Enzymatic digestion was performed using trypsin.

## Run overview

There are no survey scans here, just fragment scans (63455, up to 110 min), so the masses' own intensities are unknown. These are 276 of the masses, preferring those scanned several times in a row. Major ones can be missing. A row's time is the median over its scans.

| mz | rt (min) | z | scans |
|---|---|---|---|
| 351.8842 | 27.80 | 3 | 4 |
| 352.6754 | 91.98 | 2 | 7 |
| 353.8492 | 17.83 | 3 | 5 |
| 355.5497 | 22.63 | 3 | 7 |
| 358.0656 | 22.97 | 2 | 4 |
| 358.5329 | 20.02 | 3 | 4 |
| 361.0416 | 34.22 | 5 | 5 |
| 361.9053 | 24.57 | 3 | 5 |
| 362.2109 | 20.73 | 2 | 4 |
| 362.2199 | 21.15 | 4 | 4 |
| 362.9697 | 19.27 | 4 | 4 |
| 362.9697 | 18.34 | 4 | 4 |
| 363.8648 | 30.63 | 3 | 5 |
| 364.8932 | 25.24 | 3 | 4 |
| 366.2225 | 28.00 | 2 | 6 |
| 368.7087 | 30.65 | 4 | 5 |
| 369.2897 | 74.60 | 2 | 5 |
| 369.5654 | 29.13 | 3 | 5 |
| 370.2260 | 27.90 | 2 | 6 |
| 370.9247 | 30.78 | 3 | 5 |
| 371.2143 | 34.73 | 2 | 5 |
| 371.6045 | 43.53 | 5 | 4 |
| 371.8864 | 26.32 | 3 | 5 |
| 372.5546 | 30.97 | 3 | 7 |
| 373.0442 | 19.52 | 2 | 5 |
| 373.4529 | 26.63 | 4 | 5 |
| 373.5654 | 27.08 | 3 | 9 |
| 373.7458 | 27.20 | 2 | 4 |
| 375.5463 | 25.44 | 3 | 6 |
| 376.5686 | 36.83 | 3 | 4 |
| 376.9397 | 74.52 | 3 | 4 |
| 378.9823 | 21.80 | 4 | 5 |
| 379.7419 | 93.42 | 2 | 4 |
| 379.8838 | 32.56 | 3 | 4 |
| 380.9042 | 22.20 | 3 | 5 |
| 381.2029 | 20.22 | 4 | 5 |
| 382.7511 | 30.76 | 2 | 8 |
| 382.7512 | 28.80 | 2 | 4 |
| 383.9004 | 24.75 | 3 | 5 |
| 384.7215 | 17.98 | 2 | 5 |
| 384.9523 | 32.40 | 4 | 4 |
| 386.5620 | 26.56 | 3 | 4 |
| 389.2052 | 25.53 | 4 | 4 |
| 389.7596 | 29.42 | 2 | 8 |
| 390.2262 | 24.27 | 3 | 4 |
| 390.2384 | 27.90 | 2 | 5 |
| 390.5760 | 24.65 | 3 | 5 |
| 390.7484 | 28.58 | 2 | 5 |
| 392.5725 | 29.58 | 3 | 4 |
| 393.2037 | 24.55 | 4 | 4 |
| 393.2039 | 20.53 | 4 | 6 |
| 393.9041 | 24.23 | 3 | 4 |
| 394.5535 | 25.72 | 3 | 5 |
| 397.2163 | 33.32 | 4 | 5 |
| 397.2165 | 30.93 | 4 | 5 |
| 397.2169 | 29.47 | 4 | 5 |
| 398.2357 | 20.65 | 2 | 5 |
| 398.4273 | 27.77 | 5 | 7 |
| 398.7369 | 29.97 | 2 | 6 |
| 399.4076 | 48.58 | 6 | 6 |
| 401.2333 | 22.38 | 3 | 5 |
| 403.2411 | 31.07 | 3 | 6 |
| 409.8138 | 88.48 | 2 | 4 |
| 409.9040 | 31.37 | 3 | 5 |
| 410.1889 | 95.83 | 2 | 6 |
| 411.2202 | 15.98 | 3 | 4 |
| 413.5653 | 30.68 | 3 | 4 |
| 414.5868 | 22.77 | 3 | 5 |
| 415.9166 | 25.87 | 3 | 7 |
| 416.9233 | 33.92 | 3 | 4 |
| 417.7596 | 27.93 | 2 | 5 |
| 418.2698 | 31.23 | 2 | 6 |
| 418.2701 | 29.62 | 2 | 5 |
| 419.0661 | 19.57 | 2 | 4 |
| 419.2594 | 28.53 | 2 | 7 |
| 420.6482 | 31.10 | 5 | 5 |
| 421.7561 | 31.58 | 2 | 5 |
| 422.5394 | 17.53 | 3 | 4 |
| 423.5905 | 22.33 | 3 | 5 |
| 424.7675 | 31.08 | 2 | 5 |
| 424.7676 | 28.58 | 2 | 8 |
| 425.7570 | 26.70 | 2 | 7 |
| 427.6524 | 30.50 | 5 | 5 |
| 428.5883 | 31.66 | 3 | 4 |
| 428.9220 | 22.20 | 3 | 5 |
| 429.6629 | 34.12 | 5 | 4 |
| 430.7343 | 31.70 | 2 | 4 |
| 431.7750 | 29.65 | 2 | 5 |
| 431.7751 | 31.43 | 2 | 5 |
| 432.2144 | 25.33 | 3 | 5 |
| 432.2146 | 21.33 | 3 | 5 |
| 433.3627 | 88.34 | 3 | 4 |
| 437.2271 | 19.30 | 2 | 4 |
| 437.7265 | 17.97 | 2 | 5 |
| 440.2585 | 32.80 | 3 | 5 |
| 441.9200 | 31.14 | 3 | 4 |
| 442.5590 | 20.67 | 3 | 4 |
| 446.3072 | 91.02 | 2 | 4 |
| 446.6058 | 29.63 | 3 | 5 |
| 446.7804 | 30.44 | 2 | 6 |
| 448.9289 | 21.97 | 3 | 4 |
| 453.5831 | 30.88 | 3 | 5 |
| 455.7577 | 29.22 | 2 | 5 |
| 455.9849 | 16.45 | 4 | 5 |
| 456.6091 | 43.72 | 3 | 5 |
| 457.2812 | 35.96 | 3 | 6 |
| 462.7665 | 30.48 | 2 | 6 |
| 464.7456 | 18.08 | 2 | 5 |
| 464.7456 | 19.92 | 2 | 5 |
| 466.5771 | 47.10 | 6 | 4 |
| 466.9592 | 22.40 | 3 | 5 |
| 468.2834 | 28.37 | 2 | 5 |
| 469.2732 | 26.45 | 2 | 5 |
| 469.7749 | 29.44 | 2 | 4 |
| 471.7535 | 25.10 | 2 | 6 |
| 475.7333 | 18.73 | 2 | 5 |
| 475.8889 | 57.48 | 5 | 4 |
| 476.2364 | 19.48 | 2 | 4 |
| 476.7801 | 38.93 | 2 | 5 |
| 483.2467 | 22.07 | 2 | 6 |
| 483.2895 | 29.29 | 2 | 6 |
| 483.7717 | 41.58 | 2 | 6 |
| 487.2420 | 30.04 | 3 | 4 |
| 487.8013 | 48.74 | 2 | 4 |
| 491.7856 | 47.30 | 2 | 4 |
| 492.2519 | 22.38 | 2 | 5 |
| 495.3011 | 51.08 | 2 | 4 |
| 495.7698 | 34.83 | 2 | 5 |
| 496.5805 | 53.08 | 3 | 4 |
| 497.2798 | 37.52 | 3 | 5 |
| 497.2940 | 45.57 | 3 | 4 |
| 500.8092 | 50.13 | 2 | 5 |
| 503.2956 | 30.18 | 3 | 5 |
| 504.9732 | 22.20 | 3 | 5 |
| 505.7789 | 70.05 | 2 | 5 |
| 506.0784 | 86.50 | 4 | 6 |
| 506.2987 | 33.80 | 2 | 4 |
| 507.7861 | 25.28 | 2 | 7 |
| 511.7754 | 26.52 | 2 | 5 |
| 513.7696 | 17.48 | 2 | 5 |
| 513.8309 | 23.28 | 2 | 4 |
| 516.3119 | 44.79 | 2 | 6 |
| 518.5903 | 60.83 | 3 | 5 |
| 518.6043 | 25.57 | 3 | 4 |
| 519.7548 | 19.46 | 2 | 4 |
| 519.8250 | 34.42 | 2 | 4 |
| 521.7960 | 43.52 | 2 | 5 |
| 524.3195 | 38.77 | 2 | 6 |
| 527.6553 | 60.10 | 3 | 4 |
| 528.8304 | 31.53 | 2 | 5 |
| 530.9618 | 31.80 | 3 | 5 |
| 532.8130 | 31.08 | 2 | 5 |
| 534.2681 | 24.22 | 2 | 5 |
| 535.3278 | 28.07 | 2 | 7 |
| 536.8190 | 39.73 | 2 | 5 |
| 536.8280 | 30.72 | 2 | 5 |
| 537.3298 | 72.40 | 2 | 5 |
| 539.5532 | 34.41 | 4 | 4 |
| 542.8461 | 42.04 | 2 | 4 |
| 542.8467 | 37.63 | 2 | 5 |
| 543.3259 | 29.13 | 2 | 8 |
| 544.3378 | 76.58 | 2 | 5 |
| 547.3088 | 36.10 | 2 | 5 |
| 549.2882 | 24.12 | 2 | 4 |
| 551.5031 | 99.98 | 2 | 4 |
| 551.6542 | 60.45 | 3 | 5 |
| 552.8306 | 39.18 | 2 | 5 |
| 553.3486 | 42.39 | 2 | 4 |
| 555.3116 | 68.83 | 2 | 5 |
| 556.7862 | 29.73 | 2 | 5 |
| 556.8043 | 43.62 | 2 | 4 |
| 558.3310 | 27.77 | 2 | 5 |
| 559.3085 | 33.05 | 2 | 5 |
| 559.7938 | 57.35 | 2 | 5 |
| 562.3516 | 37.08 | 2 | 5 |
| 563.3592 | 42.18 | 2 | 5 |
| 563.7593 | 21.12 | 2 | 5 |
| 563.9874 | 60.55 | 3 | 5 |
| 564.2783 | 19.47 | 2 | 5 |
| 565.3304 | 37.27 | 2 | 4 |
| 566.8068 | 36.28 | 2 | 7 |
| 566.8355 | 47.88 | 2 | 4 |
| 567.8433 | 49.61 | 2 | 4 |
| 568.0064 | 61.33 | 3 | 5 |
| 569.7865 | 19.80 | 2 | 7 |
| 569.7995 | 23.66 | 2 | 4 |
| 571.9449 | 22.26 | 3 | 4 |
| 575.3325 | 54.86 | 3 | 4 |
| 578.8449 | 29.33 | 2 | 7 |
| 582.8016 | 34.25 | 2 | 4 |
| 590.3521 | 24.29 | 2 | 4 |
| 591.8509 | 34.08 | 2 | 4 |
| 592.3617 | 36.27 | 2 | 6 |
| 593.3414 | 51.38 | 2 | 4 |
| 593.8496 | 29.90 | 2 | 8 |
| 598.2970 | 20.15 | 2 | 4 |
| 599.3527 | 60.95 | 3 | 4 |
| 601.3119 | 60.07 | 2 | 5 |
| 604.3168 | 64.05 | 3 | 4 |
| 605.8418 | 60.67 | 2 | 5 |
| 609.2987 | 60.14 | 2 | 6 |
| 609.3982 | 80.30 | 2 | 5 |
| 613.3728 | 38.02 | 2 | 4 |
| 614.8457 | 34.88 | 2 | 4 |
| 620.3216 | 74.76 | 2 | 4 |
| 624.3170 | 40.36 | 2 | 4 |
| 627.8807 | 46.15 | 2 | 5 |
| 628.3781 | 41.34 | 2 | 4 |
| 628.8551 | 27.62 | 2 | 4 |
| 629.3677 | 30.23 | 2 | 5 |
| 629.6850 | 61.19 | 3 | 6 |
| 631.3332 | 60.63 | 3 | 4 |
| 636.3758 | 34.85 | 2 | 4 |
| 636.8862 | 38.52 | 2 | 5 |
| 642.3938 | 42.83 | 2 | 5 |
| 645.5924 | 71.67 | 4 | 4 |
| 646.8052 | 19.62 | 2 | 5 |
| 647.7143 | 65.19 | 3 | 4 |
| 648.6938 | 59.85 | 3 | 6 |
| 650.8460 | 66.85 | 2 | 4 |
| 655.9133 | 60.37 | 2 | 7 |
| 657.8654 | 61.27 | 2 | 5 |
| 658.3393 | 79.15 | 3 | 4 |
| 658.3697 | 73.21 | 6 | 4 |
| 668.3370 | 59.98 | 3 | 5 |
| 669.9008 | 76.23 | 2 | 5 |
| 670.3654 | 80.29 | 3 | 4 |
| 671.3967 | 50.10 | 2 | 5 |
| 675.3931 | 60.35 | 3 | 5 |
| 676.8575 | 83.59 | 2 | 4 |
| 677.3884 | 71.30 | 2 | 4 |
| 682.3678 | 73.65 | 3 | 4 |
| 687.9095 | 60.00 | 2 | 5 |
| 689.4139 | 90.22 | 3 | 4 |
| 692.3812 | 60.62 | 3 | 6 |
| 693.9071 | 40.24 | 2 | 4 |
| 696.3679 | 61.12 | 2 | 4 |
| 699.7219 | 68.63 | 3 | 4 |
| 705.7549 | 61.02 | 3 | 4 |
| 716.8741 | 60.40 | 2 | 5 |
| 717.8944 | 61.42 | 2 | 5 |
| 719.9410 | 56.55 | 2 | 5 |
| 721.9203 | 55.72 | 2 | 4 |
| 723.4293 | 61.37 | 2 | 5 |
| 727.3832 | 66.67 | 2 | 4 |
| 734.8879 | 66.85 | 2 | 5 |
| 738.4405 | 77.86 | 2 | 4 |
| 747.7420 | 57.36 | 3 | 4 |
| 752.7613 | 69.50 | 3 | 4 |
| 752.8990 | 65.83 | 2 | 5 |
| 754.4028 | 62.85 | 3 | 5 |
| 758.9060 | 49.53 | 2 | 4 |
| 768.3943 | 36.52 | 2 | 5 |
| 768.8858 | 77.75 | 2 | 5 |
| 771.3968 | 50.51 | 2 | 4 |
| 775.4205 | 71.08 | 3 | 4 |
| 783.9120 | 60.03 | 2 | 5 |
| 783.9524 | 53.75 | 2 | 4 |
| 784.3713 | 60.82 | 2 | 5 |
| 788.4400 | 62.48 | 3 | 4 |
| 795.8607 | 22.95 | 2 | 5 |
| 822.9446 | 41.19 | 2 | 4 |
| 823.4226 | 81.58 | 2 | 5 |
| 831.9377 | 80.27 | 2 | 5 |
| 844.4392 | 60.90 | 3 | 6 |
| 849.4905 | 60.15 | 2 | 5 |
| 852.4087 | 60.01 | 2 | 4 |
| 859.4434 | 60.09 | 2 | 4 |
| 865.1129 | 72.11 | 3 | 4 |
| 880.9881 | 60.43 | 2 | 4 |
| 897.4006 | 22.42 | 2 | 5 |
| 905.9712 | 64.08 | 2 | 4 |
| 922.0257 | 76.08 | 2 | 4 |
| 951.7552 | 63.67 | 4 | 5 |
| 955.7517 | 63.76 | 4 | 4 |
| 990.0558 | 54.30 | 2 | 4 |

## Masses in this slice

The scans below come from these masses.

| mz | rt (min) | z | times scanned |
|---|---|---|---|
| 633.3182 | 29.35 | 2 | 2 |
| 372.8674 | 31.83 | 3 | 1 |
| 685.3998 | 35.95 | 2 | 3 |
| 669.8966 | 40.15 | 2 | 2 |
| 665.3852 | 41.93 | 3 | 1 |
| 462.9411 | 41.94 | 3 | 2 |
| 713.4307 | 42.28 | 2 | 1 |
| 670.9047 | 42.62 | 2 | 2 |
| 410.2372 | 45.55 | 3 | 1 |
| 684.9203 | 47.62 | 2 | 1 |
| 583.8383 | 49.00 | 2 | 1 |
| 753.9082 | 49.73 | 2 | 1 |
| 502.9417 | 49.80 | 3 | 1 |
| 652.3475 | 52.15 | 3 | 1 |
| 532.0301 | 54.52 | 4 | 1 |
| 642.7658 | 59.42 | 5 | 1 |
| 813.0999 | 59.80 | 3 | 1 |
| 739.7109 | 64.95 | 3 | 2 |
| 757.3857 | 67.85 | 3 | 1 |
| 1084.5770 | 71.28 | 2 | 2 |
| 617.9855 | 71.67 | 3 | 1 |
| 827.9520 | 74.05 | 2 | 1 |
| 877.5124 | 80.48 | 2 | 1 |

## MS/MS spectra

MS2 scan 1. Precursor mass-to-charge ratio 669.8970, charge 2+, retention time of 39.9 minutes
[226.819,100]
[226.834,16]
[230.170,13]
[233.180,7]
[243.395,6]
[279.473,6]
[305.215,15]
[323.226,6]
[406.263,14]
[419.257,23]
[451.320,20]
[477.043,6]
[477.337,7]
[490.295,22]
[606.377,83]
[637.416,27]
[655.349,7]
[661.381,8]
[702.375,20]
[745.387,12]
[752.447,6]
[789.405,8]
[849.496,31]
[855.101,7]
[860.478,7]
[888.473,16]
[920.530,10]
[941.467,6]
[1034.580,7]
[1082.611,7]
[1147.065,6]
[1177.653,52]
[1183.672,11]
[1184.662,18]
Rank 1: [+304.2071]-NAPDSVK[+304.2071] (prob. 0.99)
Identified fragments:
- intact tag, 305.22
- b1+, 419.26
- y1+, 451.32
- b2+, 490.30
- y3+, 637.42
- precursor-NH3++, 661.38
- b4+, 702.38
- y4+, 752.45
- b5+, 789.41
- y5+, 849.50
- a6+, 860.48
- b6+, 888.47
- y6+, 920.53

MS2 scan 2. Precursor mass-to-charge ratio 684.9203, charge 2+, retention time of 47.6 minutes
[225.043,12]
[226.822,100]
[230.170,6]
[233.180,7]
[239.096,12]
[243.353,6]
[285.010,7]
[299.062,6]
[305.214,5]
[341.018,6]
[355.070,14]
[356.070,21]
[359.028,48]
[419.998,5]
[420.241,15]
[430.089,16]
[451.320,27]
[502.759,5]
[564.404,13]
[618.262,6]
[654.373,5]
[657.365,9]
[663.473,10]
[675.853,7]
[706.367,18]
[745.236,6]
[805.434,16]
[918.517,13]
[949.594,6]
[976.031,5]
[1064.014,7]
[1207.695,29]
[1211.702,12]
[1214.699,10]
Rank 1: [+304.2071]-DSAQVIK[+304.2071] (prob. 0.90)
Identified fragments:
- intact tag, 305.21
- b1+, 420.24
- y1+, 451.32
- y2+, 564.40
- y3+, 663.47
- b4+, 706.37
- b5+, 805.43
- b6+, 918.52
- y6+, 949.59

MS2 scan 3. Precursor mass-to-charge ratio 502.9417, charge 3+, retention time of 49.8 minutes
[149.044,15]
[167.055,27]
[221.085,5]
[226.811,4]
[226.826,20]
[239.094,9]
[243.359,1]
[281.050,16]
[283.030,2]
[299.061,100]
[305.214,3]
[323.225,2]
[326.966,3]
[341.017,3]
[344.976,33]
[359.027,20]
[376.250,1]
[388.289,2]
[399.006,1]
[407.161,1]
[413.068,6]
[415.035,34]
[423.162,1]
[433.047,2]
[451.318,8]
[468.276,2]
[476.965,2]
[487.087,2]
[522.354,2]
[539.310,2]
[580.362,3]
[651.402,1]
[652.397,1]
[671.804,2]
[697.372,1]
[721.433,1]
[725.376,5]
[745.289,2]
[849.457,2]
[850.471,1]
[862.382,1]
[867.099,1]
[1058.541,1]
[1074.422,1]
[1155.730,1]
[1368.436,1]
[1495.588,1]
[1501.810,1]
Rank 1: [+304.2071]-YAEGMEAK[+304.2071] (prob. 0.90)
Identified fragments:
- intact tag, 305.21
- y1+, 451.32
- b1+, 468.28
- y2+, 522.35
- b2+, 539.31
- y3+, 651.40
- b4+, 725.38

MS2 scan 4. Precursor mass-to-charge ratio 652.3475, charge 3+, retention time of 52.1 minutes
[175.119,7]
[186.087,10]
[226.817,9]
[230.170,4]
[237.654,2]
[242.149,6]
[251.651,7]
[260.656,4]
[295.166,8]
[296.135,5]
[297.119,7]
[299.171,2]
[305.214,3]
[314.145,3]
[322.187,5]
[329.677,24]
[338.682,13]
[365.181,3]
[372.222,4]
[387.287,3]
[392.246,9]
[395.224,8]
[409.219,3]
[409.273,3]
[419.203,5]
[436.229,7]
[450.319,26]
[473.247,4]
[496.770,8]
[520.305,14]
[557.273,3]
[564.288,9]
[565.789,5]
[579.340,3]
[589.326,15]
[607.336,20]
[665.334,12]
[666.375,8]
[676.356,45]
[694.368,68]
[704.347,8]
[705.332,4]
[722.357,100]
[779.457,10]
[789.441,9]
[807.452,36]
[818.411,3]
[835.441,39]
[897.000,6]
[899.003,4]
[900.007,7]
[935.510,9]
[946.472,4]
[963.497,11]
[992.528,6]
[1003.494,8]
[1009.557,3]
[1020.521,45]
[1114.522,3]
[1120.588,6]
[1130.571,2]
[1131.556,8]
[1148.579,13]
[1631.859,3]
Rank 1: [+304.2071]-SQSSLQGQIGTQNFR (prob. 0.50); or [+304.2071]-SQSSLQGQLGTQNFR (prob. 0.50)
I/L variants: identical fragment masses.
Identified fragments under the best match:
- y1+, 175.12
- QG internal, 186.09
- LQ internal, 242.15
- LQG internal, 299.17
- intact tag, 305.21
- QGQ internal, 314.15
- y2+, 322.19
- b1+, 392.25
- y7-H2O++, 409.22
- y3-NH3+, 419.20
- y3+, 436.23
- y8-H2O++, 473.25
- b2+, 520.31
- y4+, 564.29
- y10-H2O++, 565.79
- a3+, 579.34
- b3-H2O+, 589.33
- b3+, 607.34
- y5+, 665.33
- a4+, 666.38
- b4-H2O+, 676.36
- b4+, 694.37
- y6-H2O+, 704.35
- y6-NH3+, 705.33
- y6+, 722.36
- a5+, 779.46
- b5-H2O+, 789.44
- b5+, 807.45
- y7-NH3+, 818.41
- y7+, 835.44
- b6+, 935.51
- y8-NH3+, 946.47
- y8+, 963.50
- b7+, 992.53
- y9-NH3+, 1003.49
- y9+, 1020.52
- b8+, 1120.59
- y10-H2O+, 1130.57
- y10-NH3+, 1131.56
- y10+, 1148.58

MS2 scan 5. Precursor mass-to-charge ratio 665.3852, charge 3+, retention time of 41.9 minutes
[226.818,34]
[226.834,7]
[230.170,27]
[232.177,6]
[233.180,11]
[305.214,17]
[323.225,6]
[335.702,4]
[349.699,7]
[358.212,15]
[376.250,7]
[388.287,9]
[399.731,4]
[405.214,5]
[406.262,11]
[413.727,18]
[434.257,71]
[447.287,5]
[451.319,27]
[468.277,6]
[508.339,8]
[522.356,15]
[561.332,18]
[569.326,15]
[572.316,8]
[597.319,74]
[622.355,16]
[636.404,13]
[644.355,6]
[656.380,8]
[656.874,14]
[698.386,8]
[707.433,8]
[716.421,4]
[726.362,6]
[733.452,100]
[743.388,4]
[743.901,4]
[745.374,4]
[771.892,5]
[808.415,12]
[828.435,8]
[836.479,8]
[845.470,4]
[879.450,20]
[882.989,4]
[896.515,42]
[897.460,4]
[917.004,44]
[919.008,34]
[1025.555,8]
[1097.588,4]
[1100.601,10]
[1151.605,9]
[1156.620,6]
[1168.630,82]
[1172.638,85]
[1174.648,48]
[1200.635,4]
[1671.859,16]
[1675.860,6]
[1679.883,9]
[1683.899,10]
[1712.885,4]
Rank 1: [+304.2071]-YEEK[+304.2071]EAQGK[+304.2071] (prob. 0.98)
Identified fragments:
- intact tag, 305.21
- y1+, 451.32
- b1+, 468.28
- y2+, 508.34
- a2+, 569.33
- b2+, 597.32
- y3+, 636.40
- b5++, 644.36
- y4+, 707.43
- b3+, 726.36
- b7++, 743.90
- y5+, 836.48

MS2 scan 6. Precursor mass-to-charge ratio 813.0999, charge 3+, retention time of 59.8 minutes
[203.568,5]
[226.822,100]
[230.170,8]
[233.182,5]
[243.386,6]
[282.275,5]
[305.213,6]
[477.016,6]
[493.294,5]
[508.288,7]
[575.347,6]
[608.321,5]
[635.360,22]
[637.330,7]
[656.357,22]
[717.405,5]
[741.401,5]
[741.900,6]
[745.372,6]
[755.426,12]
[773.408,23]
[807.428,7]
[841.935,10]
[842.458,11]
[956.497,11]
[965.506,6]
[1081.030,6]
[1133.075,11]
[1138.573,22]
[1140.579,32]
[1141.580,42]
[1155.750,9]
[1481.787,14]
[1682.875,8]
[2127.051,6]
Rank 1: [+304.2071]-STYVSNPDEAK[+304.2071]EYLGR (prob. 0.99)
Identified fragments:
- intact tag, 305.21
- b2+, 493.29
- y4+, 508.29
- y8++, 635.36
- y5+, 637.33
- b3+, 656.36
- y10++, 741.40
- y10++ isotope, 741.90
- b4+, 755.43
- precursor-NH3+++, 807.43
- y12++, 841.94
- b5+, 842.46
- b6+, 956.50
- b12++, 965.51
- y10+, 1481.79
- y12+, 1682.88

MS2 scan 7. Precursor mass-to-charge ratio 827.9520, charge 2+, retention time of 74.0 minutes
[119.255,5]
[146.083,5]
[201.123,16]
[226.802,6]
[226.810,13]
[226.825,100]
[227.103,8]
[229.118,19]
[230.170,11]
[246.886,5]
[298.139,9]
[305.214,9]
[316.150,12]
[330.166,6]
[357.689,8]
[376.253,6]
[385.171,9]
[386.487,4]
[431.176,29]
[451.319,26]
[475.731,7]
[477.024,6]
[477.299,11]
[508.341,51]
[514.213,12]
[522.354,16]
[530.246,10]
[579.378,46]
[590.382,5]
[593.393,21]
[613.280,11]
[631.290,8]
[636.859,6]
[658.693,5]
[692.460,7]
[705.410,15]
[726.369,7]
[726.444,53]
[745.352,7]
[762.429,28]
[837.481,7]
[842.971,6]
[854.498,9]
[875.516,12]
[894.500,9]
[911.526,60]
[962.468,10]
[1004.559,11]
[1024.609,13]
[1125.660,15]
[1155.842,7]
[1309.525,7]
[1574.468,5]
Rank 1: DLSDVTLGQFAGK[+304.2071] (prob. 0.99)
Identified fragments:
- a2+, 201.12
- b2+, 229.12
- b3-H2O+, 298.14
- intact tag, 305.21
- b3+, 316.15
- b4+, 431.18
- y1+, 451.32
- y2+, 508.34
- b5+, 530.25
- y3+, 579.38
- b6-H2O+, 613.28
- b6+, 631.29
- b7-H2O+, 726.37
- y4+, 726.44
- y5-NH3+, 837.48
- y5+, 854.50
- y6-NH3+, 894.50
- y6+, 911.53
- y7+, 1024.61
- y8+, 1125.66

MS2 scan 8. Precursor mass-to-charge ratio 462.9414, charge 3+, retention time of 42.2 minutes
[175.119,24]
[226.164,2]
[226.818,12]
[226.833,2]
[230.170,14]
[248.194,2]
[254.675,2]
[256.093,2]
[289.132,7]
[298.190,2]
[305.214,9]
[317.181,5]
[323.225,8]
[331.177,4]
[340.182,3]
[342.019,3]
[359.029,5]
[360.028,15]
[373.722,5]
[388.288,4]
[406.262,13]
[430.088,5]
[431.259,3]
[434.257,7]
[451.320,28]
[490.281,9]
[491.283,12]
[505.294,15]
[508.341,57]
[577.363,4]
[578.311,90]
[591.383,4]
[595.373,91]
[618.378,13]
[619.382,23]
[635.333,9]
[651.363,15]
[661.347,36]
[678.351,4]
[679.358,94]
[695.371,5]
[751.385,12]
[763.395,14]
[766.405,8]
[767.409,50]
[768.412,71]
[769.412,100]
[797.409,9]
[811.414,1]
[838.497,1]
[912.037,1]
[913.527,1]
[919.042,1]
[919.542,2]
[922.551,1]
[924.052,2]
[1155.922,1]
Rank 1: [+304.2071]-TGDTISGK[+304.2071] (prob. 0.98)
Identified fragments:
- y1++, 226.16
- y2++, 254.68
- y3++, 298.19
- intact tag, 305.21
- b1+, 406.26
- y1+, 451.32
- y7++, 491.28
- y2+, 508.34
- y3-H2O+, 577.36
- b3+, 578.31
- y3+, 595.37
- a4+, 651.36
- b4-H2O+, 661.35
- b4+, 679.36

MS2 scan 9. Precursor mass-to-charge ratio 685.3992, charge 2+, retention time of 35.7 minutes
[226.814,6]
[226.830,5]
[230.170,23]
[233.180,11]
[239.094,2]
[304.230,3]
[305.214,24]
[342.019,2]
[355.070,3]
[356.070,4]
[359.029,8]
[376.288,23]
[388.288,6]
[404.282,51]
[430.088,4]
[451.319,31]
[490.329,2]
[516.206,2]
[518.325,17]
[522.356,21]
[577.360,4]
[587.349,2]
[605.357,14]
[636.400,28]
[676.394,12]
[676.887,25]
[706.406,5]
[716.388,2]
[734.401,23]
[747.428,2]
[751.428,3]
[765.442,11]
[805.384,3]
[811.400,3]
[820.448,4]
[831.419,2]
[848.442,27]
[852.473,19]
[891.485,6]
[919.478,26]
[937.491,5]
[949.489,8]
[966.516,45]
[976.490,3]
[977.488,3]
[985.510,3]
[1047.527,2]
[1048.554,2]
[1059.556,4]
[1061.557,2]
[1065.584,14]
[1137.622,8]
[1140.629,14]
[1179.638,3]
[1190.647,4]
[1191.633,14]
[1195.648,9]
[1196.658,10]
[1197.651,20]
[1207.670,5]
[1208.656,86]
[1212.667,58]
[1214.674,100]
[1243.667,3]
Rank 1: [+304.2071]-VNSENAK[+304.2071] (prob. 0.99)
Identified fragments:
- intact tag, 305.21
- a1+, 376.29
- b1+, 404.28
- y1+, 451.32
- a2+, 490.33
- b2+, 518.33
- y2+, 522.36
- a3+, 577.36
- b3-H2O+, 587.35
- b3+, 605.36
- y3+, 636.40
- precursor-H2O++, 676.39
- precursor-NH3++, 676.89
- a4+, 706.41
- b4-H2O+, 716.39
- b4+, 734.40
- y4-H2O+, 747.43
- y4+, 765.44
- a5+, 820.45
- b5-NH3+, 831.42
- b5+, 848.44
- y5+, 852.47
- a6+, 891.49
- b6+, 919.48
- y6-NH3+, 949.49
- y6+, 966.52

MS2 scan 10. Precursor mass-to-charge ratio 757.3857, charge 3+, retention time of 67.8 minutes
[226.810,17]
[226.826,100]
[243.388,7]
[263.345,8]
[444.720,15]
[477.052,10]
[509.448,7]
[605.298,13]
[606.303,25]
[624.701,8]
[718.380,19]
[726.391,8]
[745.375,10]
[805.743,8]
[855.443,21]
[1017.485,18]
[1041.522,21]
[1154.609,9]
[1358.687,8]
Rank 1: [+304.2071]-GEDPNAEVLWHIGNTASR (prob. 0.90)
Identified fragments:
- y6+, 605.30
- b3+, 606.30
- y7+, 718.38
- y8+, 855.44
- b7+, 1017.49
- y9+, 1041.52
- y10+, 1154.61

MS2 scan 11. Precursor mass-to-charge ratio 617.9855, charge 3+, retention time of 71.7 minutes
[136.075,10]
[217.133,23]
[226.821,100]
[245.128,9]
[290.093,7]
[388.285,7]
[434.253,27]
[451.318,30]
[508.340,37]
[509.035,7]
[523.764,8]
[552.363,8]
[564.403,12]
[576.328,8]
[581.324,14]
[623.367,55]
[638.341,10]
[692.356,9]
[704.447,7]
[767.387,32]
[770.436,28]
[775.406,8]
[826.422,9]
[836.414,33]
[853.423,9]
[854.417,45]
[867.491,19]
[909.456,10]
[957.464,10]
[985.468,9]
Rank 1: [+304.2071]-EFGESMPFDGK[+304.2071] (prob. 0.99)
Identified fragments:
- PF-CO internal, 217.13
- PF internal, 245.13
- b1+, 434.25
- y1+, 451.32
- y2+, 508.34
- b2+, 581.32
- y3+, 623.37
- b3+, 638.34
- b4+, 767.39
- y4+, 770.44
- a5+, 826.42
- b5-H2O+, 836.41
- b5+, 854.42
- y5+, 867.49
- a6+, 957.46
- b6+, 985.47

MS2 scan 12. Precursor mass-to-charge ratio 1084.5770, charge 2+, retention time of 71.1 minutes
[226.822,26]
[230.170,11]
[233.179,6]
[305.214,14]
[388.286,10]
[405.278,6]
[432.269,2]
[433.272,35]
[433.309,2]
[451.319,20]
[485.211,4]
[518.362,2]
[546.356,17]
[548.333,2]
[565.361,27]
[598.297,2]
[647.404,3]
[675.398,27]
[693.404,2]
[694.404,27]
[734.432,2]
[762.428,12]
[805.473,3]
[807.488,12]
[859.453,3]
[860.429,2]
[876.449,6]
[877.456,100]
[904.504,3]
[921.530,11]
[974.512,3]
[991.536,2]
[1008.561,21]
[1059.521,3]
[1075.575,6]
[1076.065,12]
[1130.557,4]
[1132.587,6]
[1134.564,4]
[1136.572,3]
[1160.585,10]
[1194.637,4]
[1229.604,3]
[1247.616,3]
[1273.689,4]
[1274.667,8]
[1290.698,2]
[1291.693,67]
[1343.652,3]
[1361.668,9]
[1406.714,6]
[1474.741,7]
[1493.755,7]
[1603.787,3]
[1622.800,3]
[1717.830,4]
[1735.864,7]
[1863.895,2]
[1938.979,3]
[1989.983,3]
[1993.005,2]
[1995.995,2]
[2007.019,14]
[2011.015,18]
Rank 1: [+304.2071]-QLESDPWSNIENK[+304.2071] (prob. 0.99)
Identified fragments:
- intact tag, 305.21
- a1+, 405.28
- b1+, 433.27
- y1-H2O+, 433.31
- y1+, 451.32
- PWSN internal, 485.21
- a2+, 518.36
- b2+, 546.36
- y2-NH3+, 548.33
- y2+, 565.36
- PWSNI internal, 598.30
- a3+, 647.40
- b3+, 675.40
- y3+, 694.40
- a4+, 734.43
- b4+, 762.43
- y4+, 807.49
- b5-H2O+, 859.45
- b5-NH3+, 860.43
- b5+, 877.46
- y5-NH3+, 904.50
- y5+, 921.53
- b6+, 974.51
- y6-NH3+, 991.54
- y6+, 1008.56
- precursor-H2O++, 1075.58
- precursor-NH3++, 1076.07
- a7+, 1132.59
- b7+, 1160.59
- y7+, 1194.64
- b8-H2O+, 1229.60
- b8+, 1247.62
- y8-H2O+, 1273.69
- y8-NH3+, 1274.67
- y8+, 1291.69
- b9-H2O+, 1343.65
- b9+, 1361.67
- y9+, 1406.71
- b10+, 1474.74
- y10+, 1493.76
- b11+, 1603.79
- y11+, 1622.80
- b12+, 1717.83
- y12+, 1735.86

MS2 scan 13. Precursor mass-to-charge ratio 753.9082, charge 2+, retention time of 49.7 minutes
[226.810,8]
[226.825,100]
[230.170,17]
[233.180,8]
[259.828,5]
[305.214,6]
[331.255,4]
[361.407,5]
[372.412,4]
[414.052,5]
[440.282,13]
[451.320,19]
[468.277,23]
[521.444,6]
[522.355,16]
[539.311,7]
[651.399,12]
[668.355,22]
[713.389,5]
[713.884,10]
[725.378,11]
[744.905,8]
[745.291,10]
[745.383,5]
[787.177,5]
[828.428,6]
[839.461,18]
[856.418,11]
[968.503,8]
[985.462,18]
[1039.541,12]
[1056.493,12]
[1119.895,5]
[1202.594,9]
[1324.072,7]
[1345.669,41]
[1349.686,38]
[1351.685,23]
Same neutral mass as scan 3, at another charge and at about the same time. The peaks in common include that scan's b1+, b2+, b4+, y1+, y2+ and y3+.
Rank 1: [+304.2071]-YAEGMEAK[+304.2071] (prob. 0.99)
Identified fragments:
- intact tag, 305.21
- a1+, 440.28
- y1+, 451.32
- b1+, 468.28
- y2+, 522.36
- b2+, 539.31
- y3+, 651.40
- b3+, 668.36
- b4+, 725.38
- precursor-H2O++, 744.91
- a5+, 828.43
- y5+, 839.46
- b5+, 856.42
- y6+, 968.50
- b6+, 985.46
- y7+, 1039.54
- b7+, 1056.49

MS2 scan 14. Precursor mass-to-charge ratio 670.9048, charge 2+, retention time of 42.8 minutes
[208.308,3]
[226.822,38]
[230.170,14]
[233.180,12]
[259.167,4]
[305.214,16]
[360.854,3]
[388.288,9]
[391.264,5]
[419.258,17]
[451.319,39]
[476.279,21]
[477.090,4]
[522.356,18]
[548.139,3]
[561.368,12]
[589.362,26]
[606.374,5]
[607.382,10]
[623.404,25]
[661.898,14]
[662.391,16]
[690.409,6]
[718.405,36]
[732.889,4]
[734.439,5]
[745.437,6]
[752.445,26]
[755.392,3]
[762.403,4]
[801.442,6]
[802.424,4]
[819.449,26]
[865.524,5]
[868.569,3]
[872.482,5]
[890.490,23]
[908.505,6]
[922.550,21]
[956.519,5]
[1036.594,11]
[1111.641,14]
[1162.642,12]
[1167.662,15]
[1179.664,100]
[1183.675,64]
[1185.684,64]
Rank 1: [+304.2071]-NGIETAK[+304.2071] (prob. 0.99)
Identified fragments:
- intact tag, 305.21
- a1+, 391.26
- b1+, 419.26
- y1+, 451.32
- b2+, 476.28
- y2+, 522.36
- a3+, 561.37
- b3+, 589.36
- y3-NH3+, 606.37
- y3+, 623.40
- precursor-H2O++, 661.90
- precursor-NH3++, 662.39
- a4+, 690.41
- b4+, 718.41
- y4-H2O+, 734.44
- y4+, 752.45
- b5-H2O+, 801.44
- b5-NH3+, 802.42
- b5+, 819.45
- y5+, 865.52
- b6-H2O+, 872.48
- b6+, 890.49
- y6+, 922.55

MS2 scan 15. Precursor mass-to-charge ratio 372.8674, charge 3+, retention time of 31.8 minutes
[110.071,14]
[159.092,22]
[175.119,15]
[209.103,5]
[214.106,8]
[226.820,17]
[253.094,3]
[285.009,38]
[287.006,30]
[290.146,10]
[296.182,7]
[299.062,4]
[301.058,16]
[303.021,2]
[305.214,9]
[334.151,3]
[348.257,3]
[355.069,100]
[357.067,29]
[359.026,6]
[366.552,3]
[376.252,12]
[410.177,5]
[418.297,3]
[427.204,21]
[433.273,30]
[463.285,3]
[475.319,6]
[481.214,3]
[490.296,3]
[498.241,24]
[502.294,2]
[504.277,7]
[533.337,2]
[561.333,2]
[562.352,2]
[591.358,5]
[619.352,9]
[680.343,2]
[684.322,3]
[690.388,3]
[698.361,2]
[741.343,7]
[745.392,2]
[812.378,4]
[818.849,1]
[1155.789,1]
Rank 1: [+304.2071]-AGWAHDR (prob. 0.99)
Identified fragments:
- imm(H), 110.07
- imm(W), 159.09
- y1+, 175.12
- y3++, 214.11
- y2+, 290.15
- intact tag, 305.21
- y5-NH3++, 334.15
- a1+, 348.26
- b1+, 376.25
- y3-NH3+, 410.18
- y3+, 427.20
- b2+, 433.27
- y4-NH3+, 481.21
- y4+, 498.24
- a3+, 591.36
- b3+, 619.35
- y5+, 684.32
- b4+, 690.39
- y6+, 741.34

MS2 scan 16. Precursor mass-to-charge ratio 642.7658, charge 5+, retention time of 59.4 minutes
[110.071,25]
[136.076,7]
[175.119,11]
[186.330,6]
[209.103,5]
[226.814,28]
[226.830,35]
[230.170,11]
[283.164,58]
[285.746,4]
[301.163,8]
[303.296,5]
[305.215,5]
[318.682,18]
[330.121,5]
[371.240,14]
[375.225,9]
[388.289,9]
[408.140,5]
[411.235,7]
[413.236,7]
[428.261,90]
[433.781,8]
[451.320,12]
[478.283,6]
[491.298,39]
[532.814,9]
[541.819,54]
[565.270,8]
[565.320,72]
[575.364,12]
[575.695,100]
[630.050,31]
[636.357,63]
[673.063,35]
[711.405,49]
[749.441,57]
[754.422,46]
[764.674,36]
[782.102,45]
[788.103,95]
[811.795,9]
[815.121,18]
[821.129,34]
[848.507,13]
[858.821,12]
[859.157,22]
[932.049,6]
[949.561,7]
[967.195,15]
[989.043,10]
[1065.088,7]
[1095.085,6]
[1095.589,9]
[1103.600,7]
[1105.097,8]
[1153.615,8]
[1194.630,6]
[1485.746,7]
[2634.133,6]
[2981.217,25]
Rank 1: [+304.2071]-EK[+304.2071]DTPIK[+304.2071]YEDETVLAHGPVR (prob. 0.99)
Identified fragments:
- imm(H), 110.07
- imm(Y), 136.08
- y1+, 175.12
- AH internal, 209.10
- y5++, 283.16
- intact tag, 305.22
- y6++, 318.68
- y3+, 371.24
- y7++, 375.23
- YED internal, 408.14
- y4-NH3+, 411.24
- y4+, 428.26
- b2++, 433.78
- b3++, 491.30
- b4-H2O++, 532.81
- b4++, 541.82
- y5+, 565.32
- b7+++, 575.70
- b8+++, 630.05
- y6+, 636.36
- b9+++, 673.06
- b10+++, 711.41
- y7+, 749.44
- b11+++, 754.42
- b12+++, 788.10
- b13+++, 821.13
- y8+, 848.51
- b14+++, 858.82
- b14+++ isotope, 859.16
- y9+, 949.56

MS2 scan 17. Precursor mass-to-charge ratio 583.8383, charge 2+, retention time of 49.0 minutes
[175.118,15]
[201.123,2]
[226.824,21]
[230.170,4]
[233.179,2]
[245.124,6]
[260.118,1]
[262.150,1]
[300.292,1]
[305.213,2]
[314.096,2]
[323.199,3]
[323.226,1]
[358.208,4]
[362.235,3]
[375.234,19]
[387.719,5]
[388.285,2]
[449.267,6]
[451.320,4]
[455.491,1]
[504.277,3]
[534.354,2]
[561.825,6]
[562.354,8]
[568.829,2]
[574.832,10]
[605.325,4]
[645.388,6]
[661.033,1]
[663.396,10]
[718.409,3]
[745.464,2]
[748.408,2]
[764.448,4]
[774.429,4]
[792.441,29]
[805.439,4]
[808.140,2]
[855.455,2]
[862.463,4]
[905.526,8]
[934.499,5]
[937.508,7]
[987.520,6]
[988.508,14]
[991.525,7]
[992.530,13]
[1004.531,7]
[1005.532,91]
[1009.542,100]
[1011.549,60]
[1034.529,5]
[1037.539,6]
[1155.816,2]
Rank 1: [+304.2071]-GSLTELSR (prob. 0.99)
Identified fragments:
- y1+, 175.12
- y2-NH3+, 245.12
- y2+, 262.15
- intact tag, 305.21
- y3-NH3+, 358.21
- b1+, 362.24
- y3+, 375.23
- b2+, 449.27
- y4+, 504.28
- a3+, 534.35
- b3+, 562.35
- precursor-H2O++, 574.83
- y5+, 605.33
- b4-H2O+, 645.39
- b4+, 663.40
- y6+, 718.41
- a5+, 764.45
- b5-H2O+, 774.43
- b5+, 792.44
- y7+, 805.44
- b6+, 905.53

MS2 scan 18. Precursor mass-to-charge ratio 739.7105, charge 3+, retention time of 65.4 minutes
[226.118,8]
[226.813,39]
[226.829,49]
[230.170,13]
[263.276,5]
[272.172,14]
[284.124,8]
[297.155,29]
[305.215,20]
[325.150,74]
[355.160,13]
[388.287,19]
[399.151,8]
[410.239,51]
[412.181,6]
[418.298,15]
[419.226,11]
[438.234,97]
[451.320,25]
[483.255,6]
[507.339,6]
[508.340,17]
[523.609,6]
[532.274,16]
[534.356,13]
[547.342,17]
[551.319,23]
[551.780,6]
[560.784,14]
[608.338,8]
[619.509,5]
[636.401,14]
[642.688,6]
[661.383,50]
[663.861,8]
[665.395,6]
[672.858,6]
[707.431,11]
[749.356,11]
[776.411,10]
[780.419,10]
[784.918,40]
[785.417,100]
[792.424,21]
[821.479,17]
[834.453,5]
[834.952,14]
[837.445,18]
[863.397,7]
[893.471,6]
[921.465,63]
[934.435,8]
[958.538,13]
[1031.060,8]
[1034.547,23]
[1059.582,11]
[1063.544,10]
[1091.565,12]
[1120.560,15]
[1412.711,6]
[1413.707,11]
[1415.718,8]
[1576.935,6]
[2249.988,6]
Rank 1: [+304.2071]-LENMEIGPEGNMM[+15.9949]K[+304.2071] (prob. 0.50); or [+304.2071]-LENMEIGPEGNM[+15.9949]MK[+304.2071] (prob. 0.50)
Same sequence; the site is what is uncertain.
Identified fragments under the best match:
- intact tag, 305.22
- b1+, 418.30
- y1+, 451.32
- y2-CH4SO+, 534.36
- b2+, 547.34
- b3+, 661.38
- y3-CH4SO+, 665.40
- b4+, 792.42
- a5+, 893.47
- b5+, 921.47
- b6+, 1034.55
- b7+, 1091.57

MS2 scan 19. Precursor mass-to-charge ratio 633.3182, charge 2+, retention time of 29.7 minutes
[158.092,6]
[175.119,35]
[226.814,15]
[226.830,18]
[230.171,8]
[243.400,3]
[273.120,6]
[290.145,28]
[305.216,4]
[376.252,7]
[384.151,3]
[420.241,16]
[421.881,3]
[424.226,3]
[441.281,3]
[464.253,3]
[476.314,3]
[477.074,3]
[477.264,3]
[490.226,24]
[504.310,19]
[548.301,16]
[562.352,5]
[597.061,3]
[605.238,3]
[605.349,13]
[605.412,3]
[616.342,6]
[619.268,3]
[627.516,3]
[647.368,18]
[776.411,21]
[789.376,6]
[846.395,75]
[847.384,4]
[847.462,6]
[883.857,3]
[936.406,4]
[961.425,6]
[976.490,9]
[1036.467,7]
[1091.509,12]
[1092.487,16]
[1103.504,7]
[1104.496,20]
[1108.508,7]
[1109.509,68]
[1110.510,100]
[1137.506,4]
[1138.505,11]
Rank 1: [+304.2071]-DGAVEAEDR (prob. 0.99)
Identified fragments:
- y1-NH3+, 158.09
- y1+, 175.12
- y2-NH3+, 273.12
- y2+, 290.15
- intact tag, 305.22
- b1+, 420.24
- b2+, 477.26
- y4+, 490.23
- b3+, 548.30
- y5+, 619.27
- b4+, 647.37
- b5+, 776.41
- y7+, 789.38
- y8+, 846.40
- b7+, 976.49
- b8+, 1091.51

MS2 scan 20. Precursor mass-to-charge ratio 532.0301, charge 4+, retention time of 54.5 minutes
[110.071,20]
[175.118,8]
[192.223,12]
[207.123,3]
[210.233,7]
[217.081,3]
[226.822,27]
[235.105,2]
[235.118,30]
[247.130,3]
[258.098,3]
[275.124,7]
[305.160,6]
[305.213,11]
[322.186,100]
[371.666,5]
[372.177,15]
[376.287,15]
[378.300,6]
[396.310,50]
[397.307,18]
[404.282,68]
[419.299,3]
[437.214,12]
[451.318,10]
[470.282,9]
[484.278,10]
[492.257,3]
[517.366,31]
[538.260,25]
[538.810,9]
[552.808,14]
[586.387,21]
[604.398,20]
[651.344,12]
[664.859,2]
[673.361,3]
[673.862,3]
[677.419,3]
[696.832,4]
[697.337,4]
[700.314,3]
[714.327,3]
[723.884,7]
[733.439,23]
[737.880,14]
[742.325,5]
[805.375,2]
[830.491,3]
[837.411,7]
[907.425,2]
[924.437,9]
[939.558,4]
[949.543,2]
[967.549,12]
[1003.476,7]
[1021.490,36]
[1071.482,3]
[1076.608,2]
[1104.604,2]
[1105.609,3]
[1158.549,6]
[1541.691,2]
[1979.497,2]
Rank 1: [+304.2071]-VLSEPHHPSGELTDFR (prob. 0.99)
Identified fragments:
- imm(H), 110.07
- y1+, 175.12
- PH-CO internal, 207.12
- SE internal, 217.08
- PH internal, 235.12
- HH-CO internal, 247.13
- HH internal, 275.12
- y2-NH3+, 305.16
- intact tag, 305.21
- y2+, 322.19
- PHH internal, 372.18
- a1+, 376.29
- b1+, 404.28
- y3+, 437.21
- b6++, 484.28
- b11+++, 492.26
- b2+, 517.37
- y4+, 538.26
- b7++, 552.81
- b3-H2O+, 586.39
- b3+, 604.40
- y5+, 651.34
- b10++, 673.36
- b10++ isotope, 673.86
- y12++, 696.83
- y12++ isotope, 697.34
- b4+, 733.44
- b11++, 737.88
- b5+, 830.49
- y7+, 837.41
- y8+, 924.44
- a6+, 939.56
- b6-H2O+, 949.54
- b6+, 967.55
- y9-H2O+, 1003.48
- y9+, 1021.49
- a7+, 1076.61
- b7+, 1104.60
- y10+, 1158.55

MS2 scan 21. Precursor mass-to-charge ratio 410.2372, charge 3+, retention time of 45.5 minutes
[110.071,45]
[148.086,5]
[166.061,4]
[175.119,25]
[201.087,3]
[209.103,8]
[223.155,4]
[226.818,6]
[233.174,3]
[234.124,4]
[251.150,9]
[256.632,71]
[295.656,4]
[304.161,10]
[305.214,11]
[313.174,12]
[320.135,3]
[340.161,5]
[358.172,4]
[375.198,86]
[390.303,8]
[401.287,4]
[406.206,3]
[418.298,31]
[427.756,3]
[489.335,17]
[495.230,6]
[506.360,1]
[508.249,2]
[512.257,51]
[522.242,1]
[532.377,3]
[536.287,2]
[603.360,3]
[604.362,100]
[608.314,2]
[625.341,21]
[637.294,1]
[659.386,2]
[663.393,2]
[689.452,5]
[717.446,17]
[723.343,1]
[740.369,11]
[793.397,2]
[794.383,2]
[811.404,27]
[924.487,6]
Rank 1: [+304.2071]-LADLHAER (prob. 0.99)
Identified fragments:
- imm(H), 110.07
- y1+, 175.12
- AE internal, 201.09
- HA internal, 209.10
- LH-CO internal, 223.16
- LH internal, 251.15
- y4++, 256.63
- y2+, 304.16
- intact tag, 305.21
- y5++, 313.17
- y3-NH3+, 358.17
- y3+, 375.20
- a1+, 390.30
- y7++, 406.21
- b1+, 418.30
- b5++, 427.76
- b2+, 489.34
- y4-NH3+, 495.23
- y4+, 512.26
- b3+, 604.36
- y5-NH3+, 608.31
- y5+, 625.34
- a4+, 689.45
- b4+, 717.45
- y6-NH3+, 723.34
- y6+, 740.37
- y7-H2O+, 793.40
- y7-NH3+, 794.38
- y7+, 811.40

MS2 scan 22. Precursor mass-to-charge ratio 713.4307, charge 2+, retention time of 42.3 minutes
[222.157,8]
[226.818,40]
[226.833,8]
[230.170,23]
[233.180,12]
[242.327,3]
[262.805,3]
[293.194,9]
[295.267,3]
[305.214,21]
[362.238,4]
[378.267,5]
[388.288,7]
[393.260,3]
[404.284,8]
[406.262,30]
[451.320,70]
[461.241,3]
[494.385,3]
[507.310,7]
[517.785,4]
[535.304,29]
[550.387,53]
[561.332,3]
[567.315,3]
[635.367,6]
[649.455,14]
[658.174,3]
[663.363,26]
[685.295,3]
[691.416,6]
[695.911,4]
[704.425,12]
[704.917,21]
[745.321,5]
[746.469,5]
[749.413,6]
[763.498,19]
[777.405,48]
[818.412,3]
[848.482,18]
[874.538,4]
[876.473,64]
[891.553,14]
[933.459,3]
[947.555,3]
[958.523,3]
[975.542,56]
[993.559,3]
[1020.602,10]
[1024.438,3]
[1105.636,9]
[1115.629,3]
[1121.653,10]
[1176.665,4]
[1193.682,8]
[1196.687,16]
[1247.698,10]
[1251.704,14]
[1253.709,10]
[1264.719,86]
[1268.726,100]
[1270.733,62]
Rank 1: [+304.2071]-TEQNVVK[+304.2071] (prob. 0.99)
Identified fragments:
- intact tag, 305.21
- a1+, 378.27
- b1+, 406.26
- y1+, 451.32
- a2+, 507.31
- b2+, 535.30
- y2+, 550.39
- a3+, 635.37
- y3+, 649.46
- b3+, 663.36
- precursor-H2O++, 704.43
- precursor-NH3++, 704.92
- y4-NH3+, 746.47
- a4+, 749.41
- y4+, 763.50
- b4+, 777.41
- a5+, 848.48
- y5-NH3+, 874.54
- b5+, 876.47
- y5+, 891.55
- b6-NH3+, 958.52
- b6+, 975.54
- y6+, 1020.60

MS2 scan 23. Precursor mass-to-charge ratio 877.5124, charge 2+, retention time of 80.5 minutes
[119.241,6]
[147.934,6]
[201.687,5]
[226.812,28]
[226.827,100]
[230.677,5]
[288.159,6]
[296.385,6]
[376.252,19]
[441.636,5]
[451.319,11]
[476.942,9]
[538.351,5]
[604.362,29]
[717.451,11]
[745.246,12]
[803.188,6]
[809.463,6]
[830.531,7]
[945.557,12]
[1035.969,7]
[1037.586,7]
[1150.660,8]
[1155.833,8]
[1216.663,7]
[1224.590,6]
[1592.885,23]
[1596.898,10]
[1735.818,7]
Rank 1: [+304.2071]-AIDLIDEAASK[+304.2071] (prob. 0.99)
Identified fragments:
- b1+, 376.25
- y1+, 451.32
- y2+, 538.35
- b3+, 604.36
- b4+, 717.45
- y5+, 809.46
- b5+, 830.53
- b6+, 945.56
- y7+, 1037.59
- y8+, 1150.66
- b9+, 1216.66

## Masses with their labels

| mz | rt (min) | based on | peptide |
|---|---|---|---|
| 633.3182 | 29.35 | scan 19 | [+304.2071]-DGAVEAEDR |
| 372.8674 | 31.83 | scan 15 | [+304.2071]-AGWAHDR |
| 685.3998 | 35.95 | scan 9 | [+304.2071]-VNSENAK[+304.2071] |
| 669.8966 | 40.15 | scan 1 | [+304.2071]-NAPDSVK[+304.2071] |
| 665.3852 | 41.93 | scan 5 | [+304.2071]-YEEK[+304.2071]EAQGK[+304.2071] |
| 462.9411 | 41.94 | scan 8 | [+304.2071]-TGDTISGK[+304.2071] |
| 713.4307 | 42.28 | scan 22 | [+304.2071]-TEQNVVK[+304.2071] |
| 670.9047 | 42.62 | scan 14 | [+304.2071]-NGIETAK[+304.2071] |
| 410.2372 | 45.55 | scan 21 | [+304.2071]-LADLHAER |
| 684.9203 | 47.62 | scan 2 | [+304.2071]-DSAQVIK[+304.2071] |
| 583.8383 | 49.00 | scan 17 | [+304.2071]-GSLTELSR |
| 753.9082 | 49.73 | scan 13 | [+304.2071]-YAEGMEAK[+304.2071] |
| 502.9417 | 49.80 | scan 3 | [+304.2071]-YAEGMEAK[+304.2071] |
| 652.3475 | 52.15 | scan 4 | [+304.2071]-SQSSLQGQIGTQNFR (I or L uncertain) |
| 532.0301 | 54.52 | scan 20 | [+304.2071]-VLSEPHHPSGELTDFR |
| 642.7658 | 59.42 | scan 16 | [+304.2071]-EK[+304.2071]DTPIK[+304.2071]YEDETVLAHGPVR |
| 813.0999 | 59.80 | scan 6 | [+304.2071]-STYVSNPDEAK[+304.2071]EYLGR |
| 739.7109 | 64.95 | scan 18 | [+304.2071]-LENMEIGPEGNMM[+15.9949]K[+304.2071] (site uncertain) |
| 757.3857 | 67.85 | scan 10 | [+304.2071]-GEDPNAEVLWHIGNTASR |
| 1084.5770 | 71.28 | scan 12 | [+304.2071]-QLESDPWSNIENK[+304.2071] |
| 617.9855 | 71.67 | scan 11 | [+304.2071]-EFGESMPFDGK[+304.2071] |
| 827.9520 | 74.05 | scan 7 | DLSDVTLGQFAGK[+304.2071] |
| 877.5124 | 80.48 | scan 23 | [+304.2071]-AIDLIDEAASK[+304.2071] |